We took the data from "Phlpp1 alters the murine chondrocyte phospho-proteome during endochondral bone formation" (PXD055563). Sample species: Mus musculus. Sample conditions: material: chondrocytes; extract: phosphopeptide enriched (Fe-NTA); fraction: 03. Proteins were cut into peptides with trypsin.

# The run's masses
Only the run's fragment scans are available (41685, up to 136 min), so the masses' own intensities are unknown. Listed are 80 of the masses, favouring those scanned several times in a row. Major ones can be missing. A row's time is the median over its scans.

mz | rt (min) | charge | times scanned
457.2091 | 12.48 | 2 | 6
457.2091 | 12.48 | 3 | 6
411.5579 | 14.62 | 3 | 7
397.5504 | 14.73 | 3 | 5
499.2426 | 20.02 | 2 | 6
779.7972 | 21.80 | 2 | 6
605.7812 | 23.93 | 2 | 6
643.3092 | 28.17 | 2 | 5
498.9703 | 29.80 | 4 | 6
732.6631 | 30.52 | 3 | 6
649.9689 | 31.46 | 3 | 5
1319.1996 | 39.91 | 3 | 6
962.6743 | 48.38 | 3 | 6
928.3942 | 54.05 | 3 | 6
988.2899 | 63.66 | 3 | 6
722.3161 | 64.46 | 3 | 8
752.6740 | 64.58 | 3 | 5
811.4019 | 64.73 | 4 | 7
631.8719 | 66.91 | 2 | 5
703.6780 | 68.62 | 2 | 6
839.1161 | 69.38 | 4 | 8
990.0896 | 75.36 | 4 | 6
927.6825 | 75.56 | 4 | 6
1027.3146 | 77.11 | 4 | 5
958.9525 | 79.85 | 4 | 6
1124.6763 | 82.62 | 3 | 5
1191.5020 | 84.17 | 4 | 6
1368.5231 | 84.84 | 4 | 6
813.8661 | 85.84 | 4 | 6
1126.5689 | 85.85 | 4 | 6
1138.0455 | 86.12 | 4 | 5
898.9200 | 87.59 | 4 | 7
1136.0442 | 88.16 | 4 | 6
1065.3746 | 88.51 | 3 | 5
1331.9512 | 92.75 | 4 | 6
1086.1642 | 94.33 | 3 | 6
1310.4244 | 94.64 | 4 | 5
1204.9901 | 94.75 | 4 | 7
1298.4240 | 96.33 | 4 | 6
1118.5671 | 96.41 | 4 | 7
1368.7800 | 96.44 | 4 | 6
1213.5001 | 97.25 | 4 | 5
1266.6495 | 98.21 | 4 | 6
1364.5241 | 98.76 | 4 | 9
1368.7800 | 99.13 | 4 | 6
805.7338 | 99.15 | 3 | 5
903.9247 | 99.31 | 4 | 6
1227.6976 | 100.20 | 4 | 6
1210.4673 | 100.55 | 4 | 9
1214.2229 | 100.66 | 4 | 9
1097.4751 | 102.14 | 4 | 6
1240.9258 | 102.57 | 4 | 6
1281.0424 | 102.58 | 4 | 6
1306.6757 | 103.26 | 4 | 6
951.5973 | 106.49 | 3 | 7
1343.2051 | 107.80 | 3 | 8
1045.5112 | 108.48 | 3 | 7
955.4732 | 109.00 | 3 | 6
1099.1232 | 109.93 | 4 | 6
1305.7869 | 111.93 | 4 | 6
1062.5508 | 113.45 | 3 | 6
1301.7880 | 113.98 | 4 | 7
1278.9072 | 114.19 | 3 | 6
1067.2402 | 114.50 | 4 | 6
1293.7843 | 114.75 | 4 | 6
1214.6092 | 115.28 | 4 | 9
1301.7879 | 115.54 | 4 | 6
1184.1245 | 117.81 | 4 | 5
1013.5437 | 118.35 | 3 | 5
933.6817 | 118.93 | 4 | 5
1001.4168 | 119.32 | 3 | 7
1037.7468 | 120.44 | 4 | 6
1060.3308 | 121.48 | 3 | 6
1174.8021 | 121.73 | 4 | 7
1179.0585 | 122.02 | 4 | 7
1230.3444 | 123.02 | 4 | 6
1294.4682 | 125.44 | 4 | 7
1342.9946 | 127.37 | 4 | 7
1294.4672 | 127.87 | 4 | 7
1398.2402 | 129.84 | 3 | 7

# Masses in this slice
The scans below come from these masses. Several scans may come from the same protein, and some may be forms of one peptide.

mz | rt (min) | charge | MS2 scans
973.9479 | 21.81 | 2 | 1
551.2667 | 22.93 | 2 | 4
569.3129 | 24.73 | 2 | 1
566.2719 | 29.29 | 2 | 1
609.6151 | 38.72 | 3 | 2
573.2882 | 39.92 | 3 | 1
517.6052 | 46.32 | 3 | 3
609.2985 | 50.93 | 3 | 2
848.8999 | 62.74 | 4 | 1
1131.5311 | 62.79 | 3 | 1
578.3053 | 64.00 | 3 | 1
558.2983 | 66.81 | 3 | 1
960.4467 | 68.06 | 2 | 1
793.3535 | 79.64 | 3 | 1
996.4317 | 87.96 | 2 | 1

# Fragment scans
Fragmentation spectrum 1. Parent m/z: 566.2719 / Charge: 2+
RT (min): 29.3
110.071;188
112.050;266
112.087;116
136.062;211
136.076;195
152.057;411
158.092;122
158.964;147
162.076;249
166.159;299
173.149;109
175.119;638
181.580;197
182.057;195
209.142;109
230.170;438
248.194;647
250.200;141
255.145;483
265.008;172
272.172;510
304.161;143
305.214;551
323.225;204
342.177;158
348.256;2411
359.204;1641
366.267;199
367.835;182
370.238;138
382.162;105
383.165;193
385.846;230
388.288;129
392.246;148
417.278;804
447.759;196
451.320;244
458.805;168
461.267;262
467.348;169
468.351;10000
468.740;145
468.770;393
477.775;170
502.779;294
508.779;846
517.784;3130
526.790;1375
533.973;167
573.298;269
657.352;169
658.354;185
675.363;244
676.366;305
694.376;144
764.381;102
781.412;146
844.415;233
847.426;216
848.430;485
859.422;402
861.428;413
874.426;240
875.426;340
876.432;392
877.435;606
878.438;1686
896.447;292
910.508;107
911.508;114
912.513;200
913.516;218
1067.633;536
Call: (tmtpro)-SS(ph)VDSPR
Probability: 85%
Alternatives: (tmtpro)-S(ph)SVDSPR (prob. 5%)
Positional isomers that this scan does not fully resolve.
Source protein: Vinexin (Sorbs3, Q9R1Z8)
Peak identities for the leading candidate:
m/z 112.09: imm(R-NH3)
m/z 158.09: y1-NH3
m/z 175.12: y1
m/z 255.15: y2-NH3
m/z 272.17: y2
m/z 305.21: tag ion
m/z 342.18: y3-NH3
m/z 359.20: y3
m/z 392.25: b1
m/z 461.27: b2-H3PO4
m/z 573.30: y5
m/z 675.36: b4-H3PO4

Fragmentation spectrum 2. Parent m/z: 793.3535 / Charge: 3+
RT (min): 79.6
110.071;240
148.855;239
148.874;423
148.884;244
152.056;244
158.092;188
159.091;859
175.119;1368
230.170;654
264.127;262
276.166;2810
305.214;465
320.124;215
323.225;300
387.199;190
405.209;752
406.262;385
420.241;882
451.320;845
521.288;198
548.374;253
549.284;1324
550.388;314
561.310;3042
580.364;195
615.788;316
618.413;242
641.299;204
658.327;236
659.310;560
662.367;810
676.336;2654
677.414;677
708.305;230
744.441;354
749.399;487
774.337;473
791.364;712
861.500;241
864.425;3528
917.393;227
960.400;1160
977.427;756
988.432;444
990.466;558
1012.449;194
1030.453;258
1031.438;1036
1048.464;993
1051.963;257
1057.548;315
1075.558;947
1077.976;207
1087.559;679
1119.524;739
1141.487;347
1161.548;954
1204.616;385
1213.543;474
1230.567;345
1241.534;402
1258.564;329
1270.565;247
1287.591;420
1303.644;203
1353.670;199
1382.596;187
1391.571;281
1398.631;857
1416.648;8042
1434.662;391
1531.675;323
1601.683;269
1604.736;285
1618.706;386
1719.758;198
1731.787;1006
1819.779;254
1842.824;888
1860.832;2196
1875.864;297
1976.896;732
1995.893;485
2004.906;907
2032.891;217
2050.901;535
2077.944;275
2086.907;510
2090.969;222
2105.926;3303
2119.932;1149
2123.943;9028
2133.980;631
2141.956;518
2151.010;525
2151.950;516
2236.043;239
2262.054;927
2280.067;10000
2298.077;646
Call: (tmtpro)-DELSDWS(ph)LAGEDDRETR
Probability: 99%
Source protein: RNA-binding protein FXR1 (Fxr1, Q61584)
Peak identities:
m/z 158.09: y1-NH3
m/z 159.09: imm(W)
m/z 175.12: y1
m/z 276.17: y2
m/z 305.21: tag ion
m/z 387.20: y3-H2O
m/z 405.21: y3
m/z 420.24: b1
m/z 521.29: a2
m/z 549.28: b2
m/z 561.31: y4
m/z 615.79: y11-H3PO4^2
m/z 658.33: y5-H2O
m/z 659.31: y5-NH3
m/z 662.37: b3
m/z 676.34: y5
m/z 749.40: b4
m/z 774.34: y6-NH3
m/z 791.36: y6
m/z 864.43: b5
m/z 960.40: y8-NH3
m/z 977.43: y8
m/z 1030.45: y9-H2O
m/z 1031.44: y9-NH3
m/z 1048.46: y9
m/z 1119.52: b7-H3PO4
m/z 1161.55: y10
m/z 1230.57: y11-H3PO4
m/z 1303.64: b9-H3PO4
m/z 1416.65: y12-H3PO4
m/z 1531.68: y13-H3PO4
m/z 1604.74: b12-H3PO4
m/z 1618.71: y14-H3PO4
m/z 1719.76: b13-H3PO4
m/z 1731.79: y15-H3PO4
m/z 1860.83: y16-H3PO4
m/z 1875.86: b14-H3PO4
m/z 2004.91: b15-H3PO4

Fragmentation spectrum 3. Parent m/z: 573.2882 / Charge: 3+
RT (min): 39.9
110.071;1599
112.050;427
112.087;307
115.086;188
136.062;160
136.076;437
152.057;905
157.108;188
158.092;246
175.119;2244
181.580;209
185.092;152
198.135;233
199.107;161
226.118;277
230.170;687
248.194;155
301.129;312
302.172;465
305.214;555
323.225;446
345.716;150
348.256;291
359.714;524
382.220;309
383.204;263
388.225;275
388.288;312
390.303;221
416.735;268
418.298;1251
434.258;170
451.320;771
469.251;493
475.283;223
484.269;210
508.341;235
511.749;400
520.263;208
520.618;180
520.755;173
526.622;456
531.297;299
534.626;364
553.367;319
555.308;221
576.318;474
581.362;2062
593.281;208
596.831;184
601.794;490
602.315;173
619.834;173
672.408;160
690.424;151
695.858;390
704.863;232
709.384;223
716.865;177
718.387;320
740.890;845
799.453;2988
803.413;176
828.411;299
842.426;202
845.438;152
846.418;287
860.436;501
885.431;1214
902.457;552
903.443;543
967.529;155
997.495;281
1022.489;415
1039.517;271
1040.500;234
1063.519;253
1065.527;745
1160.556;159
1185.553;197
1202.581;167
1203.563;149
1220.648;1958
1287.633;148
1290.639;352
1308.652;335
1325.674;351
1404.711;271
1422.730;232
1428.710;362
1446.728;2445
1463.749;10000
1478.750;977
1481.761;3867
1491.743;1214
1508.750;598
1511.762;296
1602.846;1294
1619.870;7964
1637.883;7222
Call: (tmtpro)-LYHGGYRS(ph)PQR
Probability: 99%
Source protein: Isoform 2 of DNA repair protein SWI5 homolog (Swi5, Q8K3D3-2) (or a close relative)
Peak identities:
m/z 110.07: imm(H)
m/z 112.09: imm(R-NH3)
m/z 136.08: imm(Y)
m/z 157.11: y1-H2O
m/z 158.09: y1-NH3
m/z 175.12: y1
m/z 305.21: tag ion
m/z 359.71: b3^2
m/z 382.22: y3-H2O
m/z 383.20: y3-NH3
m/z 388.23: b4^2
m/z 390.30: a1
m/z 416.74: b5^2
m/z 418.30: b1
m/z 469.25: y4-H3PO4
m/z 520.26: y9-H3PO4^2
m/z 553.37: a2
m/z 576.32: b7^2
m/z 581.36: b2
m/z 601.79: y10-H3PO4^2
m/z 690.42: a3
m/z 845.44: y7-H3PO4
m/z 902.46: y8-H3PO4
m/z 1039.52: y9-H3PO4
m/z 1202.58: y10-H3PO4
m/z 1220.65: b8-H3PO4

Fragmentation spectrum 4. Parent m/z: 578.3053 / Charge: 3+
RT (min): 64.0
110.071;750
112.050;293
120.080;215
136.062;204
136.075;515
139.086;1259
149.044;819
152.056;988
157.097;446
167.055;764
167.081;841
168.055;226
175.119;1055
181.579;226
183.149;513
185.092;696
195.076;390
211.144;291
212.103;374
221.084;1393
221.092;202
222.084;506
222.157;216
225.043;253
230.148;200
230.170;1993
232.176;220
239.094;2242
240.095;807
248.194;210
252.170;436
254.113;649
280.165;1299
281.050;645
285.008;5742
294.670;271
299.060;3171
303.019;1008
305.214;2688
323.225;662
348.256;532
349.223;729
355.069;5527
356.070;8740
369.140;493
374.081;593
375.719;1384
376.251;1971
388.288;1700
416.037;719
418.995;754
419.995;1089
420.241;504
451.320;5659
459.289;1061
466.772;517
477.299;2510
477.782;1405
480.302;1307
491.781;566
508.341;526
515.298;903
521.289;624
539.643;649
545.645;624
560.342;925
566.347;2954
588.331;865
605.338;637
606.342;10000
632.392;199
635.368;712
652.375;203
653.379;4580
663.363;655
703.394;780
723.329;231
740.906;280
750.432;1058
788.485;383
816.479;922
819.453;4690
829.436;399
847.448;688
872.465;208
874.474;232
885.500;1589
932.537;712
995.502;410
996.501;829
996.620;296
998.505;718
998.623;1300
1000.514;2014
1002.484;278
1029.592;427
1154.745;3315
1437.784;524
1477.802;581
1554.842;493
Call: (tmtpro)-ATEPLS(ph)PSDK(tmtpro)
Probability: 99%
Source protein: ATP-dependent RNA helicase SUPV3L1, mitochondrial (Supv3l1, Q80YD1)
Peak identities:
m/z 305.21: tag ion
m/z 348.26: a1
m/z 375.72: y4^2
m/z 376.25: b1
m/z 451.32: y1
m/z 459.29: b2-H2O
m/z 466.77: y6-H3PO4^2
m/z 477.30: b2
m/z 515.30: y7-H3PO4^2
m/z 545.65: p-H3PO4^3
m/z 566.35: y2
m/z 588.33: b3-H2O
m/z 606.34: b3
m/z 635.37: y3-H2O
m/z 653.38: y3
m/z 703.39: b4
m/z 750.43: y4
m/z 788.49: a5
m/z 816.48: b5
m/z 819.45: y5-H3PO4
m/z 885.50: b6-H3PO4
m/z 932.54: y6-H3PO4
m/z 1029.59: y7-H3PO4

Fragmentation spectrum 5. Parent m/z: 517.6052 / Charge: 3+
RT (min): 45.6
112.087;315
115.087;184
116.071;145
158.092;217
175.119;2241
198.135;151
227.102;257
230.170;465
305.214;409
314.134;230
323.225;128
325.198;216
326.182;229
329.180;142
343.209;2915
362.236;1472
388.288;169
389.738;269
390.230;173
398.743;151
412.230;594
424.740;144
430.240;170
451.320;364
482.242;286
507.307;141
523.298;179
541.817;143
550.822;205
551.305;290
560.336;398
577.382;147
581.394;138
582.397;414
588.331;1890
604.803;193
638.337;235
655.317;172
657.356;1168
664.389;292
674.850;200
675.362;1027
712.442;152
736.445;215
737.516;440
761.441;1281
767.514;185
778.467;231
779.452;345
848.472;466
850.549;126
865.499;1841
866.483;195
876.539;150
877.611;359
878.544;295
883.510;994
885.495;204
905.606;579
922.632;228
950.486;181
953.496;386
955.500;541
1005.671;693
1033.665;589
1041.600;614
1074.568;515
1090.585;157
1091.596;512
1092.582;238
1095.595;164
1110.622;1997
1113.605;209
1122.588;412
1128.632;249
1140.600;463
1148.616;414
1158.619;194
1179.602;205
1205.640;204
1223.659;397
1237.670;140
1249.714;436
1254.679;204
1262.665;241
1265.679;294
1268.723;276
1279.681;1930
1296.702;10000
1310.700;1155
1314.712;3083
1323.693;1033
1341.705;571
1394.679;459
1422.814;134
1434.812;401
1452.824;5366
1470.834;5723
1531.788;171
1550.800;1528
Call: (tmtpro)-GPESPLRS(ph)PAR
Probability: 98%
Source protein: Junction-mediating and -regulatory protein (Jmy, Q9QXM1)
Peak identities:
m/z 112.09: imm(R-NH3)
m/z 158.09: y1-NH3
m/z 175.12: y1
m/z 305.21: tag ion
m/z 314.13: int PES
m/z 325.20: y3-H2O
m/z 326.18: y3-NH3
m/z 343.21: y3
m/z 362.24: b1
m/z 389.74: y7-H3PO4^2
m/z 412.23: y4-H3PO4
m/z 482.24: y8^2
m/z 560.34: a3
m/z 588.33: b3
m/z 604.80: b8^2
m/z 657.36: b4-H2O
m/z 675.36: b4
m/z 778.47: y7-H3PO4
m/z 865.50: y8-H3PO4
m/z 885.50: b6
m/z 1041.60: b7
m/z 1091.60: y10-H3PO4
m/z 1110.62: b8-H3PO4
m/z 1550.80: p

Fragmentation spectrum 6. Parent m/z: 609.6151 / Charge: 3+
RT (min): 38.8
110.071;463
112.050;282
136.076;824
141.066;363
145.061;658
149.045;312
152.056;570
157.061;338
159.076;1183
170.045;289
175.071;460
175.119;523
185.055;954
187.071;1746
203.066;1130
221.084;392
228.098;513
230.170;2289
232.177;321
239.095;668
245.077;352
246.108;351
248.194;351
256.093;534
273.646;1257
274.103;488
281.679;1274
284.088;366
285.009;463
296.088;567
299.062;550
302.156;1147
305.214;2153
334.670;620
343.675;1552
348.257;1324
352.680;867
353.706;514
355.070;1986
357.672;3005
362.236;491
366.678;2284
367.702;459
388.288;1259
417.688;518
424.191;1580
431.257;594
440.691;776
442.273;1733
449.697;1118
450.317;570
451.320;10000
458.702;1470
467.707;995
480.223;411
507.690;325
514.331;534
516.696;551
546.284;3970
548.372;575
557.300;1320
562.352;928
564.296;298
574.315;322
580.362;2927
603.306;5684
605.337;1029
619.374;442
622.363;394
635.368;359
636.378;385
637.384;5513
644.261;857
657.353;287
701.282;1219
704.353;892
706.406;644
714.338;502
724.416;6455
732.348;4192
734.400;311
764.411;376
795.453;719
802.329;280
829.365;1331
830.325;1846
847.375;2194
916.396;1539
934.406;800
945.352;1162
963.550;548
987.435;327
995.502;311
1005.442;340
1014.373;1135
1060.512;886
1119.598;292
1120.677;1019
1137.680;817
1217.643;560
Call: (tmtpro)-GS(ph)DGEDSASGEK(tmtpro)
Probability: 99%
Source protein: Separin (Espl1, P60330)
Peak identities:
m/z 141.07: int SA-H2O
m/z 145.06: int SG
m/z 159.08: int SA
m/z 175.07: int DS-CO
m/z 185.06: int DS-H2O
m/z 187.07: int GE
m/z 203.07: int DS
m/z 228.10: int SAS-H2O
m/z 245.08: int ED
m/z 246.11: int SAS
m/z 256.09: int DSA-H2O
m/z 274.10: int DSA
m/z 281.68: y2-H2O^2
m/z 305.21: tag ion
m/z 353.71: y4-H2O^2
m/z 362.24: b1
m/z 431.26: b2-H3PO4
m/z 451.32: y1
m/z 546.28: b3-H3PO4
m/z 562.35: y2-H2O
m/z 580.36: y2
m/z 603.31: b4-H3PO4
m/z 619.37: y3-H2O
m/z 637.38: y3
m/z 644.26: b3
m/z 701.28: b4
m/z 706.41: y4-H2O
m/z 724.42: y4
m/z 732.35: b5-H3PO4
m/z 795.45: y5
m/z 802.33: a5
m/z 830.33: b5
m/z 847.38: b6-H3PO4
m/z 934.41: b7-H3PO4
m/z 945.35: b6
m/z 1005.44: b8-H3PO4
m/z 1014.37: b7-H2O

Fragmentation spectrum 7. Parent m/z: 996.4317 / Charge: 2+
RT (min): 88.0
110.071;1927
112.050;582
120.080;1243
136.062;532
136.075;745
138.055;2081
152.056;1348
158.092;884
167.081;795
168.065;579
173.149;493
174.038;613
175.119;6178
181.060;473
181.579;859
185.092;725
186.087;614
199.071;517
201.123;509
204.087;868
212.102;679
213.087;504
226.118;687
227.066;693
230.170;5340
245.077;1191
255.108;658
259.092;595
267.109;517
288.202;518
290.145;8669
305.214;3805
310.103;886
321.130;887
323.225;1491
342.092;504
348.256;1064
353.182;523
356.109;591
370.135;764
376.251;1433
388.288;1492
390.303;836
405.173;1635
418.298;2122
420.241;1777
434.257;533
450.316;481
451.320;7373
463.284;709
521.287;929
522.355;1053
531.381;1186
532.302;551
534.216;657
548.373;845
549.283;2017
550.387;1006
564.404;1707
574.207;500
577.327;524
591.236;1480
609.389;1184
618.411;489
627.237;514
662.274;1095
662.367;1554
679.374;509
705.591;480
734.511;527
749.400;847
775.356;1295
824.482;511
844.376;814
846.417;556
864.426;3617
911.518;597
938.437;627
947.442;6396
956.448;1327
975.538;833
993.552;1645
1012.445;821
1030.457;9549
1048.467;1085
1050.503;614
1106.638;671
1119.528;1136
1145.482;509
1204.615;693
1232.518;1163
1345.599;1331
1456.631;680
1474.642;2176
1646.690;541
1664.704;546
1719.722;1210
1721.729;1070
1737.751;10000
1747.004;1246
Against scan 2, this peptide measures about 386.19 Da lighter. Recurring here: scan 2's b1, b2, b3, b4, b5 and y1. Moved by the same mass: scan 2's y5 to 290.15 (y2 here), y6 to 405.17 (y3 here), y8 to 591.24 (y5 here), y9 to 662.27 (y6 here), y10 to 775.36 (y7 here).
Call: (tmtpro)-DELSDWS(ph)LAGEDDR
Probability: 99%
Source protein: RNA-binding protein FXR1 (Fxr1, Q61584)
Peak identities:
m/z 158.09: y1-NH3
m/z 175.12: y1
m/z 290.15: y2
m/z 305.21: tag ion
m/z 405.17: y3
m/z 420.24: b1
m/z 521.29: a2
m/z 534.22: y4
m/z 549.28: b2
m/z 574.21: y5-NH3
m/z 591.24: y5
m/z 662.27: y6
m/z 662.37: b3
m/z 749.40: b4
m/z 775.36: y7
m/z 844.38: y8-H3PO4
m/z 846.42: b5-H2O
m/z 864.43: b5
m/z 947.44: p-H3PO4^2
m/z 1030.46: y9-H3PO4
m/z 1050.50: b6
m/z 1119.53: b7-H3PO4
m/z 1145.48: y10-H3PO4
m/z 1232.52: y11-H3PO4
m/z 1345.60: y12-H3PO4
m/z 1474.64: y13-H3PO4

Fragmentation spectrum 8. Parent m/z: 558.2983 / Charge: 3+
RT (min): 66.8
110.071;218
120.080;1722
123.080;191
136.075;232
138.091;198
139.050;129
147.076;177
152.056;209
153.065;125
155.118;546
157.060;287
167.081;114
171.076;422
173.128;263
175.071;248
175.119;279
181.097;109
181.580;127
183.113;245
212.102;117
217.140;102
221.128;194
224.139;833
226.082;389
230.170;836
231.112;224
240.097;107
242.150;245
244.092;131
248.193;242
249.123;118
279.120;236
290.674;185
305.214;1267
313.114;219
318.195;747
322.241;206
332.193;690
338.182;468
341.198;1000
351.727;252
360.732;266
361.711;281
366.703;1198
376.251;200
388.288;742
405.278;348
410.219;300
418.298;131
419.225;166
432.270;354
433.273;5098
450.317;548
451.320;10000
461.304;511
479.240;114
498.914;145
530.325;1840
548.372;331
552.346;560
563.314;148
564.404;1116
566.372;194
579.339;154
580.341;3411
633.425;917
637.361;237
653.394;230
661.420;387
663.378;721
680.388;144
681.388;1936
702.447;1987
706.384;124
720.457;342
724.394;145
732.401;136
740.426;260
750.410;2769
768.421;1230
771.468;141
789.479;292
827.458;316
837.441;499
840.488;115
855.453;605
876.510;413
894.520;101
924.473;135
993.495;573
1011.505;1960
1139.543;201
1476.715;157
Call: (tmtpro)-QFTSSSS(ph)IK(tmtpro)
Probability: 80%
Alternatives: (tmtpro)-QFTSSS(ph)SIK(tmtpro) (prob. 15%)
Positional isomers that this scan does not fully resolve.
Source protein: Keratin, type I cytoskeletal 17 (Krt17, Q9QWL7) (or a close relative), a common contaminant
Peak identities for the leading candidate:
m/z 120.08: imm(F)
m/z 147.08: int SS-CO
m/z 157.06: int SS-H2O
m/z 175.07: int SS
m/z 221.13: int FT-CO
m/z 231.11: int FT-H2O
m/z 249.12: int FT
m/z 305.21: tag ion
m/z 360.73: y4-H3PO4^2
m/z 405.28: a1
m/z 433.27: b1
m/z 451.32: y1
m/z 552.35: a2
m/z 563.31: b2-NH3
m/z 564.40: y2
m/z 580.34: b2
m/z 633.43: y3-H3PO4
m/z 653.39: a3
m/z 663.38: b3-H2O
m/z 681.39: b3
m/z 720.46: y4-H3PO4
m/z 740.43: a4
m/z 750.41: b4-H2O
m/z 768.42: b4
m/z 827.46: a5
m/z 837.44: b5-H2O
m/z 855.45: b5
m/z 894.52: y6-H3PO4
m/z 924.47: b6-H2O
m/z 1011.51: b7-H3PO4

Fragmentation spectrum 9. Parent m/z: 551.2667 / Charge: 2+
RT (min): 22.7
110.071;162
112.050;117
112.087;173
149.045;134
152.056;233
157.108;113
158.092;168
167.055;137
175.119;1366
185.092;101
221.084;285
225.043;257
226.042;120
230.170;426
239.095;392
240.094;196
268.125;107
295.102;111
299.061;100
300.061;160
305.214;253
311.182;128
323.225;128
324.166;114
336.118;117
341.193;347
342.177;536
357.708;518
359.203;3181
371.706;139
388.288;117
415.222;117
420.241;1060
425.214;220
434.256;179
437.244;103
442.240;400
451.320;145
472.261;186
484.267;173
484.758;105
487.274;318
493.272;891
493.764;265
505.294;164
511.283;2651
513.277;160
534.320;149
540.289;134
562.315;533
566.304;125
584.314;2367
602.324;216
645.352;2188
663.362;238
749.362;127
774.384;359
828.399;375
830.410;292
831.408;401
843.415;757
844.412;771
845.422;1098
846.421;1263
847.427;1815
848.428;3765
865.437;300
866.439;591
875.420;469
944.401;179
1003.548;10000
Call: (tmtpro)-DAAT(ph)PSR
Probability: 98%
Source protein: Pre-mRNA-splicing factor ATP-dependent RNA helicase PRP16 (Dhx38, Q80X98)
Peak identities:
m/z 112.09: imm(R-NH3)
m/z 157.11: y1-H2O
m/z 158.09: y1-NH3
m/z 175.12: y1
m/z 305.21: tag ion
m/z 341.19: y3-H2O
m/z 342.18: y3-NH3
m/z 359.20: y3
m/z 420.24: b1
m/z 442.24: y4-H3PO4
m/z 513.28: y5-H3PO4
m/z 534.32: a3
m/z 562.32: b3
m/z 584.31: y6-H3PO4
m/z 645.35: b4-H3PO4

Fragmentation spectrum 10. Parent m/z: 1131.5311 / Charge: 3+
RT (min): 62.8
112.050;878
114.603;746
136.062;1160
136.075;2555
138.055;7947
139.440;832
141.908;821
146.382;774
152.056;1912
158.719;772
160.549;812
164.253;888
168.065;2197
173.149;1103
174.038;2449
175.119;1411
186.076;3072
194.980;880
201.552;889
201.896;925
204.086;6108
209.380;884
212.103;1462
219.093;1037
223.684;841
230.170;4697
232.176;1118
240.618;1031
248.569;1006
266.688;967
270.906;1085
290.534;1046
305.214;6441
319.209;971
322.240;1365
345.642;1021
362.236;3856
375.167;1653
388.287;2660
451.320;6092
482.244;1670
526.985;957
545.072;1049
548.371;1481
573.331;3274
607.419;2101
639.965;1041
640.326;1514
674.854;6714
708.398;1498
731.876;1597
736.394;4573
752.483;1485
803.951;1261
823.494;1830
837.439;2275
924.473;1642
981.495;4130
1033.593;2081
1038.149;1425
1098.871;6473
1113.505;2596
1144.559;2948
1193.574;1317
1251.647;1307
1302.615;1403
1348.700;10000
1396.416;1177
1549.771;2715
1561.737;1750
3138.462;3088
Call: (tmtpro)-GPNYTSGYGTNSELSNPS(ph)ETESERK(tmtpro)
Probability: 55%
Alternatives: (tmtpro)-GPNYTSGYGTNSELSNPSET(ph)ESERK(tmtpro) (prob. 40%)
Positional isomers that this scan does not fully resolve.
Source protein: RNA-binding protein FXR1 (Fxr1, Q61584)
Peak identities for the leading candidate:
m/z 136.08: imm(Y)
m/z 212.10: int PN
m/z 305.21: tag ion
m/z 362.24: b1
m/z 375.17: int PNY
m/z 451.32: y1
m/z 573.33: b3
m/z 607.42: y2
m/z 674.85: y9-H3PO4^2
m/z 708.40: a4
m/z 731.88: y10-H3PO4^2
m/z 736.39: b4
m/z 823.49: y4
m/z 837.44: b5
m/z 924.47: b6
m/z 981.50: b7
m/z 1098.87: p-H3PO4^3
m/z 1144.56: b8
m/z 1251.65: y8-H3PO4
m/z 1302.62: b10
m/z 1348.70: y9-H3PO4
m/z 1549.77: y11-H3PO4

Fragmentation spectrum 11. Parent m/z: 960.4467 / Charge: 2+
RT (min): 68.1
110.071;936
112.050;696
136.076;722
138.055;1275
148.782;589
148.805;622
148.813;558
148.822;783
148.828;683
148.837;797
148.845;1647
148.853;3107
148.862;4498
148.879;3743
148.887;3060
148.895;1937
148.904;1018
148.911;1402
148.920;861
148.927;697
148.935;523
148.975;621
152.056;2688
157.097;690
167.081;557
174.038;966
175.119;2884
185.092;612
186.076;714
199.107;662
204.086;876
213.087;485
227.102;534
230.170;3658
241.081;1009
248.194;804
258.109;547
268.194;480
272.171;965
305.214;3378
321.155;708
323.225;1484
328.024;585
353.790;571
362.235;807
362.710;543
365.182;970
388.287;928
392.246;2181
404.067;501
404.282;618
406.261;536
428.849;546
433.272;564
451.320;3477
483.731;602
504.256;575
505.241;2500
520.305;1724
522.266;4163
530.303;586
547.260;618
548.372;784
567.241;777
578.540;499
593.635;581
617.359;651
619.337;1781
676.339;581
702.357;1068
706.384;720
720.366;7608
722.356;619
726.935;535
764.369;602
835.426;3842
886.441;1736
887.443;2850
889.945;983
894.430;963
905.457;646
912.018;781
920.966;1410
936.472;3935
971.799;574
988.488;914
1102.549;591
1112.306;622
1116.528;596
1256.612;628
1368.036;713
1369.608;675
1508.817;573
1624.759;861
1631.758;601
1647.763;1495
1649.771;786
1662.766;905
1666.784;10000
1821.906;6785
Call: (tmtpro)-SQWETPS(ph)PTPSYR
Probability: 98%
Source protein: Pre-mRNA-splicing factor ATP-dependent RNA helicase PRP16 (Dhx38, Q80X98)
Peak identities:
m/z 136.08: imm(Y)
m/z 175.12: y1
m/z 305.21: tag ion
m/z 321.16: y2-NH3
m/z 392.25: b1
m/z 504.26: y4-H2O
m/z 505.24: y4-NH3
m/z 520.31: b2
m/z 522.27: y4
m/z 702.36: y6-H2O
m/z 706.38: b3
m/z 720.37: y6
m/z 835.43: b4
m/z 886.44: y8-H3PO4
m/z 936.47: b5
m/z 1102.55: b7-H3PO4
m/z 1116.53: y10-H3PO4

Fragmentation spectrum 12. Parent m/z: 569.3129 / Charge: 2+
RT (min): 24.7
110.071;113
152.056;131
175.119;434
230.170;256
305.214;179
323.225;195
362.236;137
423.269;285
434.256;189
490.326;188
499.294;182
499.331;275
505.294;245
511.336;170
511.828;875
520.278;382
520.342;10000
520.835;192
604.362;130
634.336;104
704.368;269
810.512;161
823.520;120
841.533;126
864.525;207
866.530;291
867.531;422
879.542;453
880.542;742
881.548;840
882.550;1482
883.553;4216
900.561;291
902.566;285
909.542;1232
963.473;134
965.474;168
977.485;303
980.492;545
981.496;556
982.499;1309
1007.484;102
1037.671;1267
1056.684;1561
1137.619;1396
Call: (tmtpro)-EAVGNSTR
Probability: 90%
Source protein: Serine/threonine-protein phosphatase 2A activator (Ptpa, P58389)
Peak identities:
m/z 175.12: y1
m/z 305.21: tag ion
m/z 434.26: b1
m/z 505.29: b2
m/z 604.36: b3
m/z 704.37: y7
m/z 1137.62: p

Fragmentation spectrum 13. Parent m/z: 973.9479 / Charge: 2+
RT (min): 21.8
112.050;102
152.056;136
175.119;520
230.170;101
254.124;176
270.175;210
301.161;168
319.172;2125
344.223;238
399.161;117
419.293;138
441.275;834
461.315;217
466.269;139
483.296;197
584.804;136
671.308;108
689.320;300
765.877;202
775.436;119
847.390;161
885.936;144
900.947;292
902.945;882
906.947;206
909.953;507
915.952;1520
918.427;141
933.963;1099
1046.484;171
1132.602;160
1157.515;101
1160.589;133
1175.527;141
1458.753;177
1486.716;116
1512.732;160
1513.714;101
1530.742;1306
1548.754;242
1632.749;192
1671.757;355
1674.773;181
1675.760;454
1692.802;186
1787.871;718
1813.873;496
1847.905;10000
Call: (tmtpro)-S(ph)GSREQAGTPASDGSR
Probability: 55%
Alternatives: (tmtpro)-SGS(ph)REQAGTPASDGSR (prob. 45%)
Positional isomers that this scan does not fully resolve.
Source protein: Junction-mediating and -regulatory protein (Jmy, Q9QXM1)
Peak identities for the leading candidate:
m/z 175.12: y1
m/z 301.16: y3-H2O
m/z 319.17: y3
m/z 671.31: y7-H2O
m/z 689.32: y7
m/z 765.88: b13-H3PO4^2
m/z 847.39: y9
m/z 918.43: y10
m/z 1046.48: y11
m/z 1157.52: b8
m/z 1160.59: b9-H3PO4
m/z 1175.53: y12
m/z 1530.74: b13-H3PO4

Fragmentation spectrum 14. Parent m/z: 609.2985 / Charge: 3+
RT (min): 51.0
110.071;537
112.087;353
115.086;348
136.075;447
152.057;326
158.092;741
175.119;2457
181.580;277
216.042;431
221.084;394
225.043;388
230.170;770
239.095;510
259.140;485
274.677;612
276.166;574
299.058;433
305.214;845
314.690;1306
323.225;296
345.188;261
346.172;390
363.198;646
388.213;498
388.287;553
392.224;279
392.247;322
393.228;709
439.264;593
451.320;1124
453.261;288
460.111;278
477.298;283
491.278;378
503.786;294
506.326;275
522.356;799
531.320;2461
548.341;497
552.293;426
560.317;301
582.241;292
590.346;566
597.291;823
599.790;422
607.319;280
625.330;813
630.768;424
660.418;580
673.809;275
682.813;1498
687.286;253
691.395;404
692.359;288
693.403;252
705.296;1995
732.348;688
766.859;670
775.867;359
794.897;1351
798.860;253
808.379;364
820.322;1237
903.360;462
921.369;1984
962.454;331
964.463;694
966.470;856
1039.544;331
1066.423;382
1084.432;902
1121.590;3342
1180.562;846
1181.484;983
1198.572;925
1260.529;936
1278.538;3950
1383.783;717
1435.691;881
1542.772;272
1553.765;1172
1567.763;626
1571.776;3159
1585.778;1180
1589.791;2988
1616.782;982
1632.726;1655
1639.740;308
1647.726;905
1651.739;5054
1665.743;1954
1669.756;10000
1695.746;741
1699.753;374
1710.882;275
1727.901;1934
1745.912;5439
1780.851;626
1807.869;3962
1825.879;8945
Call: (tmtpro)-SRPPYTDY(ph)VSTR
Probability: 99%
Source protein: Serine/threonine-protein kinase ICK (Cilk1, Q9JKV2)
Peak identities:
m/z 112.09: imm(R-NH3)
m/z 136.08: imm(Y)
m/z 158.09: y1-NH3
m/z 175.12: y1
m/z 216.04: imm(Y(ph))
m/z 259.14: y2-NH3
m/z 274.68: b2^2
m/z 276.17: y2
m/z 305.21: tag ion
m/z 314.69: b3-NH3^2
m/z 345.19: y3-H2O
m/z 346.17: y3-NH3
m/z 363.20: y3
m/z 392.25: b1
m/z 453.26: b5^2
m/z 460.11: int TDY(ph)
m/z 503.79: b6^2
m/z 531.32: b2-NH3
m/z 552.29: b7-H2O^2
m/z 582.24: y9-H2O^2
m/z 630.77: y10-H2O^2
m/z 673.81: b8-H2O^2
m/z 682.81: b8^2
m/z 687.29: y5-H2O
m/z 705.30: y5
m/z 732.35: b9^2
m/z 766.86: b10-H2O^2
m/z 775.87: b10^2
m/z 820.32: y6
m/z 903.36: y7-H2O
m/z 921.37: y7
m/z 1066.42: y8-H2O
m/z 1084.43: y8
m/z 1121.59: b7
m/z 1181.48: y9
m/z 1260.53: y10-H2O
m/z 1278.54: y10
m/z 1825.88: p

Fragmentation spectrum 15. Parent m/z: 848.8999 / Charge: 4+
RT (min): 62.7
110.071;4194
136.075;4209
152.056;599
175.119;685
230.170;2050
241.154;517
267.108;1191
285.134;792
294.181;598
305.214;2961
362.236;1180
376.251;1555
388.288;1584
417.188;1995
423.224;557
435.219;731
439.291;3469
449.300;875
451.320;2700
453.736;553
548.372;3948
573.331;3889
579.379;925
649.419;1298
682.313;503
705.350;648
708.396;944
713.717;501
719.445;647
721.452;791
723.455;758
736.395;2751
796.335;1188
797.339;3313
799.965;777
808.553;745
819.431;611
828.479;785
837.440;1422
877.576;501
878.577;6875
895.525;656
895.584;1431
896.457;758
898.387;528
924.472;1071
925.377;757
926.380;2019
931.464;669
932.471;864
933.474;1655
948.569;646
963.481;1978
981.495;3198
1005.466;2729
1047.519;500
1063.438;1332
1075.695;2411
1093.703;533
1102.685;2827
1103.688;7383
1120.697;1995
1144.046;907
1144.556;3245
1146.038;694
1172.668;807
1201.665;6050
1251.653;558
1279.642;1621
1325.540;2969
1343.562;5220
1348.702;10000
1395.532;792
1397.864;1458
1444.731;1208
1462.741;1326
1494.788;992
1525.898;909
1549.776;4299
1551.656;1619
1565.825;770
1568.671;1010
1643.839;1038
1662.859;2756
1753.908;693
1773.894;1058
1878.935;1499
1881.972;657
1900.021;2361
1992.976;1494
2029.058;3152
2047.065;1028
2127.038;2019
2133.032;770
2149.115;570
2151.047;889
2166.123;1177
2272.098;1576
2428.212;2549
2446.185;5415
Call: (tmtpro)-GPNYTSGYGTNSELSNPS(ph)ETESERK(tmtpro)
Probability: 40%
Alternatives: (tmtpro)-GPNYTSGYGTNSELSNPSET(ph)ESERK(tmtpro) (prob. 30%); (tmtpro)-GPNYTSGYGTNSELSNPSETES(ph)ERK(tmtpro) (prob. 30%)
Positional isomers that this scan does not fully resolve.
Source protein: RNA-binding protein FXR1 (Fxr1, Q61584)
Peak identities for the leading candidate:
m/z 136.08: imm(Y)
m/z 305.21: tag ion
m/z 362.24: b1
m/z 451.32: y1
m/z 573.33: b3
m/z 708.40: a4
m/z 736.40: b4
m/z 819.43: b5-H2O
m/z 837.44: b5
m/z 896.46: y13-H3PO4^2
m/z 924.47: b6
m/z 963.48: b7-H2O
m/z 981.50: b7
m/z 1047.52: y16-H3PO4^2
m/z 1144.56: b8
m/z 1251.65: y8-H3PO4
m/z 1348.70: y9-H3PO4
m/z 1462.74: y10-H3PO4
m/z 1549.78: y11-H3PO4
m/z 1662.86: y12-H3PO4
m/z 1878.94: y14-H3PO4
m/z 1992.98: y15-H3PO4
m/z 2151.05: y17-H3PO4

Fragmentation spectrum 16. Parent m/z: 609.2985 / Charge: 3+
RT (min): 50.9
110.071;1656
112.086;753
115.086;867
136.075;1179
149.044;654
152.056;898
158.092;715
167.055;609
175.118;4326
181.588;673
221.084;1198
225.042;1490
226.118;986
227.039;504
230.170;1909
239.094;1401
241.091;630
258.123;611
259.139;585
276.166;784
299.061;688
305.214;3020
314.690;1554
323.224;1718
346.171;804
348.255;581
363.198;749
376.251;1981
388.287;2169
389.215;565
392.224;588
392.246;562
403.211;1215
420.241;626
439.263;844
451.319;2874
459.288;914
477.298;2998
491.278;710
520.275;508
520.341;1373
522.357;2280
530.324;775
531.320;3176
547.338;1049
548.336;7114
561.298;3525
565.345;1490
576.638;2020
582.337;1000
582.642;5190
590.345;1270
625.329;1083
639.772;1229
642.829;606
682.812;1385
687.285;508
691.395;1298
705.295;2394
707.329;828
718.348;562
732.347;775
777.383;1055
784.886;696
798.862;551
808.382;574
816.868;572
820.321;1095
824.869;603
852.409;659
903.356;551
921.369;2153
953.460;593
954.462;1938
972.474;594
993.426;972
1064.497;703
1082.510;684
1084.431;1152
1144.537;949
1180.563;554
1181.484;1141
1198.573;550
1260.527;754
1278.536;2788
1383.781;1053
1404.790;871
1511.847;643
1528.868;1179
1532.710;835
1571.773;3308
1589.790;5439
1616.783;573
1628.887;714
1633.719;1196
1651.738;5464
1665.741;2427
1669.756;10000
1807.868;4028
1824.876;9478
Same precursor as scan 14 and at about the same time. Recurring here: scan 14's y2, y3, y5, y6, y7, y8, y9 and y10.
Call: (tmtpro)-SRPPYTDY(ph)VSTR
Probability: 99%
Source protein: Serine/threonine-protein kinase ICK (Cilk1, Q9JKV2)
Peak identities:
m/z 112.09: imm(R-NH3)
m/z 136.08: imm(Y)
m/z 158.09: y1-NH3
m/z 175.12: y1
m/z 259.14: y2-NH3
m/z 276.17: y2
m/z 305.21: tag ion
m/z 314.69: b3-NH3^2
m/z 346.17: y3-NH3
m/z 363.20: y3
m/z 392.25: b1
m/z 531.32: b2-NH3
m/z 561.30: b7^2
m/z 576.64: p-H3PO4^3
m/z 639.77: y10^2
m/z 682.81: b8^2
m/z 687.29: y5-H2O
m/z 705.30: y5
m/z 732.35: b9^2
m/z 820.32: y6
m/z 903.36: y7-H2O
m/z 921.37: y7
m/z 1084.43: y8
m/z 1181.48: y9
m/z 1260.53: y10-H2O
m/z 1278.54: y10
m/z 1532.71: b10-H2O

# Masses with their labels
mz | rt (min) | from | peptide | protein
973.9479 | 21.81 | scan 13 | (tmtpro)-S(ph)GSREQAGTPASDGSR (site uncertain) | Jmy
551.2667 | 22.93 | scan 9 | (tmtpro)-DAAT(ph)PSR | Dhx38
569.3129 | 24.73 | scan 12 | (tmtpro)-EAVGNSTR | Ptpa
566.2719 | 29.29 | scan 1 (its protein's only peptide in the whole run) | (tmtpro)-SS(ph)VDSPR (site uncertain) | Sorbs3 (rests on one peptide)
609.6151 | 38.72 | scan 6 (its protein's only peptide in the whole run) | (tmtpro)-GS(ph)DGEDSASGEK(tmtpro) | Espl1 (rests on one peptide)
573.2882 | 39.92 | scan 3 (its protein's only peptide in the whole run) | (tmtpro)-LYHGGYRS(ph)PQR | Swi5 (or a close relative) (rests on one peptide)
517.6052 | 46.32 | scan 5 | (tmtpro)-GPESPLRS(ph)PAR | Jmy
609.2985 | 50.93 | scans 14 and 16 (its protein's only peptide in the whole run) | (tmtpro)-SRPPYTDY(ph)VSTR | Cilk1 (rests on one peptide)
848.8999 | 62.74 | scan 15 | (tmtpro)-GPNYTSGYGTNSELSNPS(ph)ETESERK(tmtpro) (site uncertain) | Fxr1
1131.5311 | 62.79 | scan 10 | (tmtpro)-GPNYTSGYGTNSELSNPS(ph)ETESERK(tmtpro) (site uncertain) | Fxr1
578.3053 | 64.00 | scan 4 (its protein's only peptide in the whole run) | (tmtpro)-ATEPLS(ph)PSDK(tmtpro) | Supv3l1 (rests on one peptide)
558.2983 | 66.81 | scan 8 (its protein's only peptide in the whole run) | (tmtpro)-QFTSSSS(ph)IK(tmtpro) (site uncertain) | Krt17 (or a close relative), a contaminant (rests on one peptide)
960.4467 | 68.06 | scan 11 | (tmtpro)-SQWETPS(ph)PTPSYR | Dhx38
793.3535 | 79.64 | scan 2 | (tmtpro)-DELSDWS(ph)LAGEDDRETR | Fxr1
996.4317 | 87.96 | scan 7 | (tmtpro)-DELSDWS(ph)LAGEDDR | Fxr1

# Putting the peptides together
- Scans 2, 7, 10 and 15: 3 peptides of RNA-binding protein FXR1 (Fxr1, Q61584). These scans cover residues 421-462 of its 677 residues.
- Scans 5 and 13: 2 peptides of Junction-mediating and -regulatory protein (Jmy, Q9QXM1). These scans cover residues 56-71 and 127-137 of its 983 residues.
- Scans 9 and 11: 2 peptides of Pre-mRNA-splicing factor ATP-dependent RNA helicase PRP16 (Dhx38, Q80X98). These scans cover residues 207-213 and 229-241 of its 1228 residues.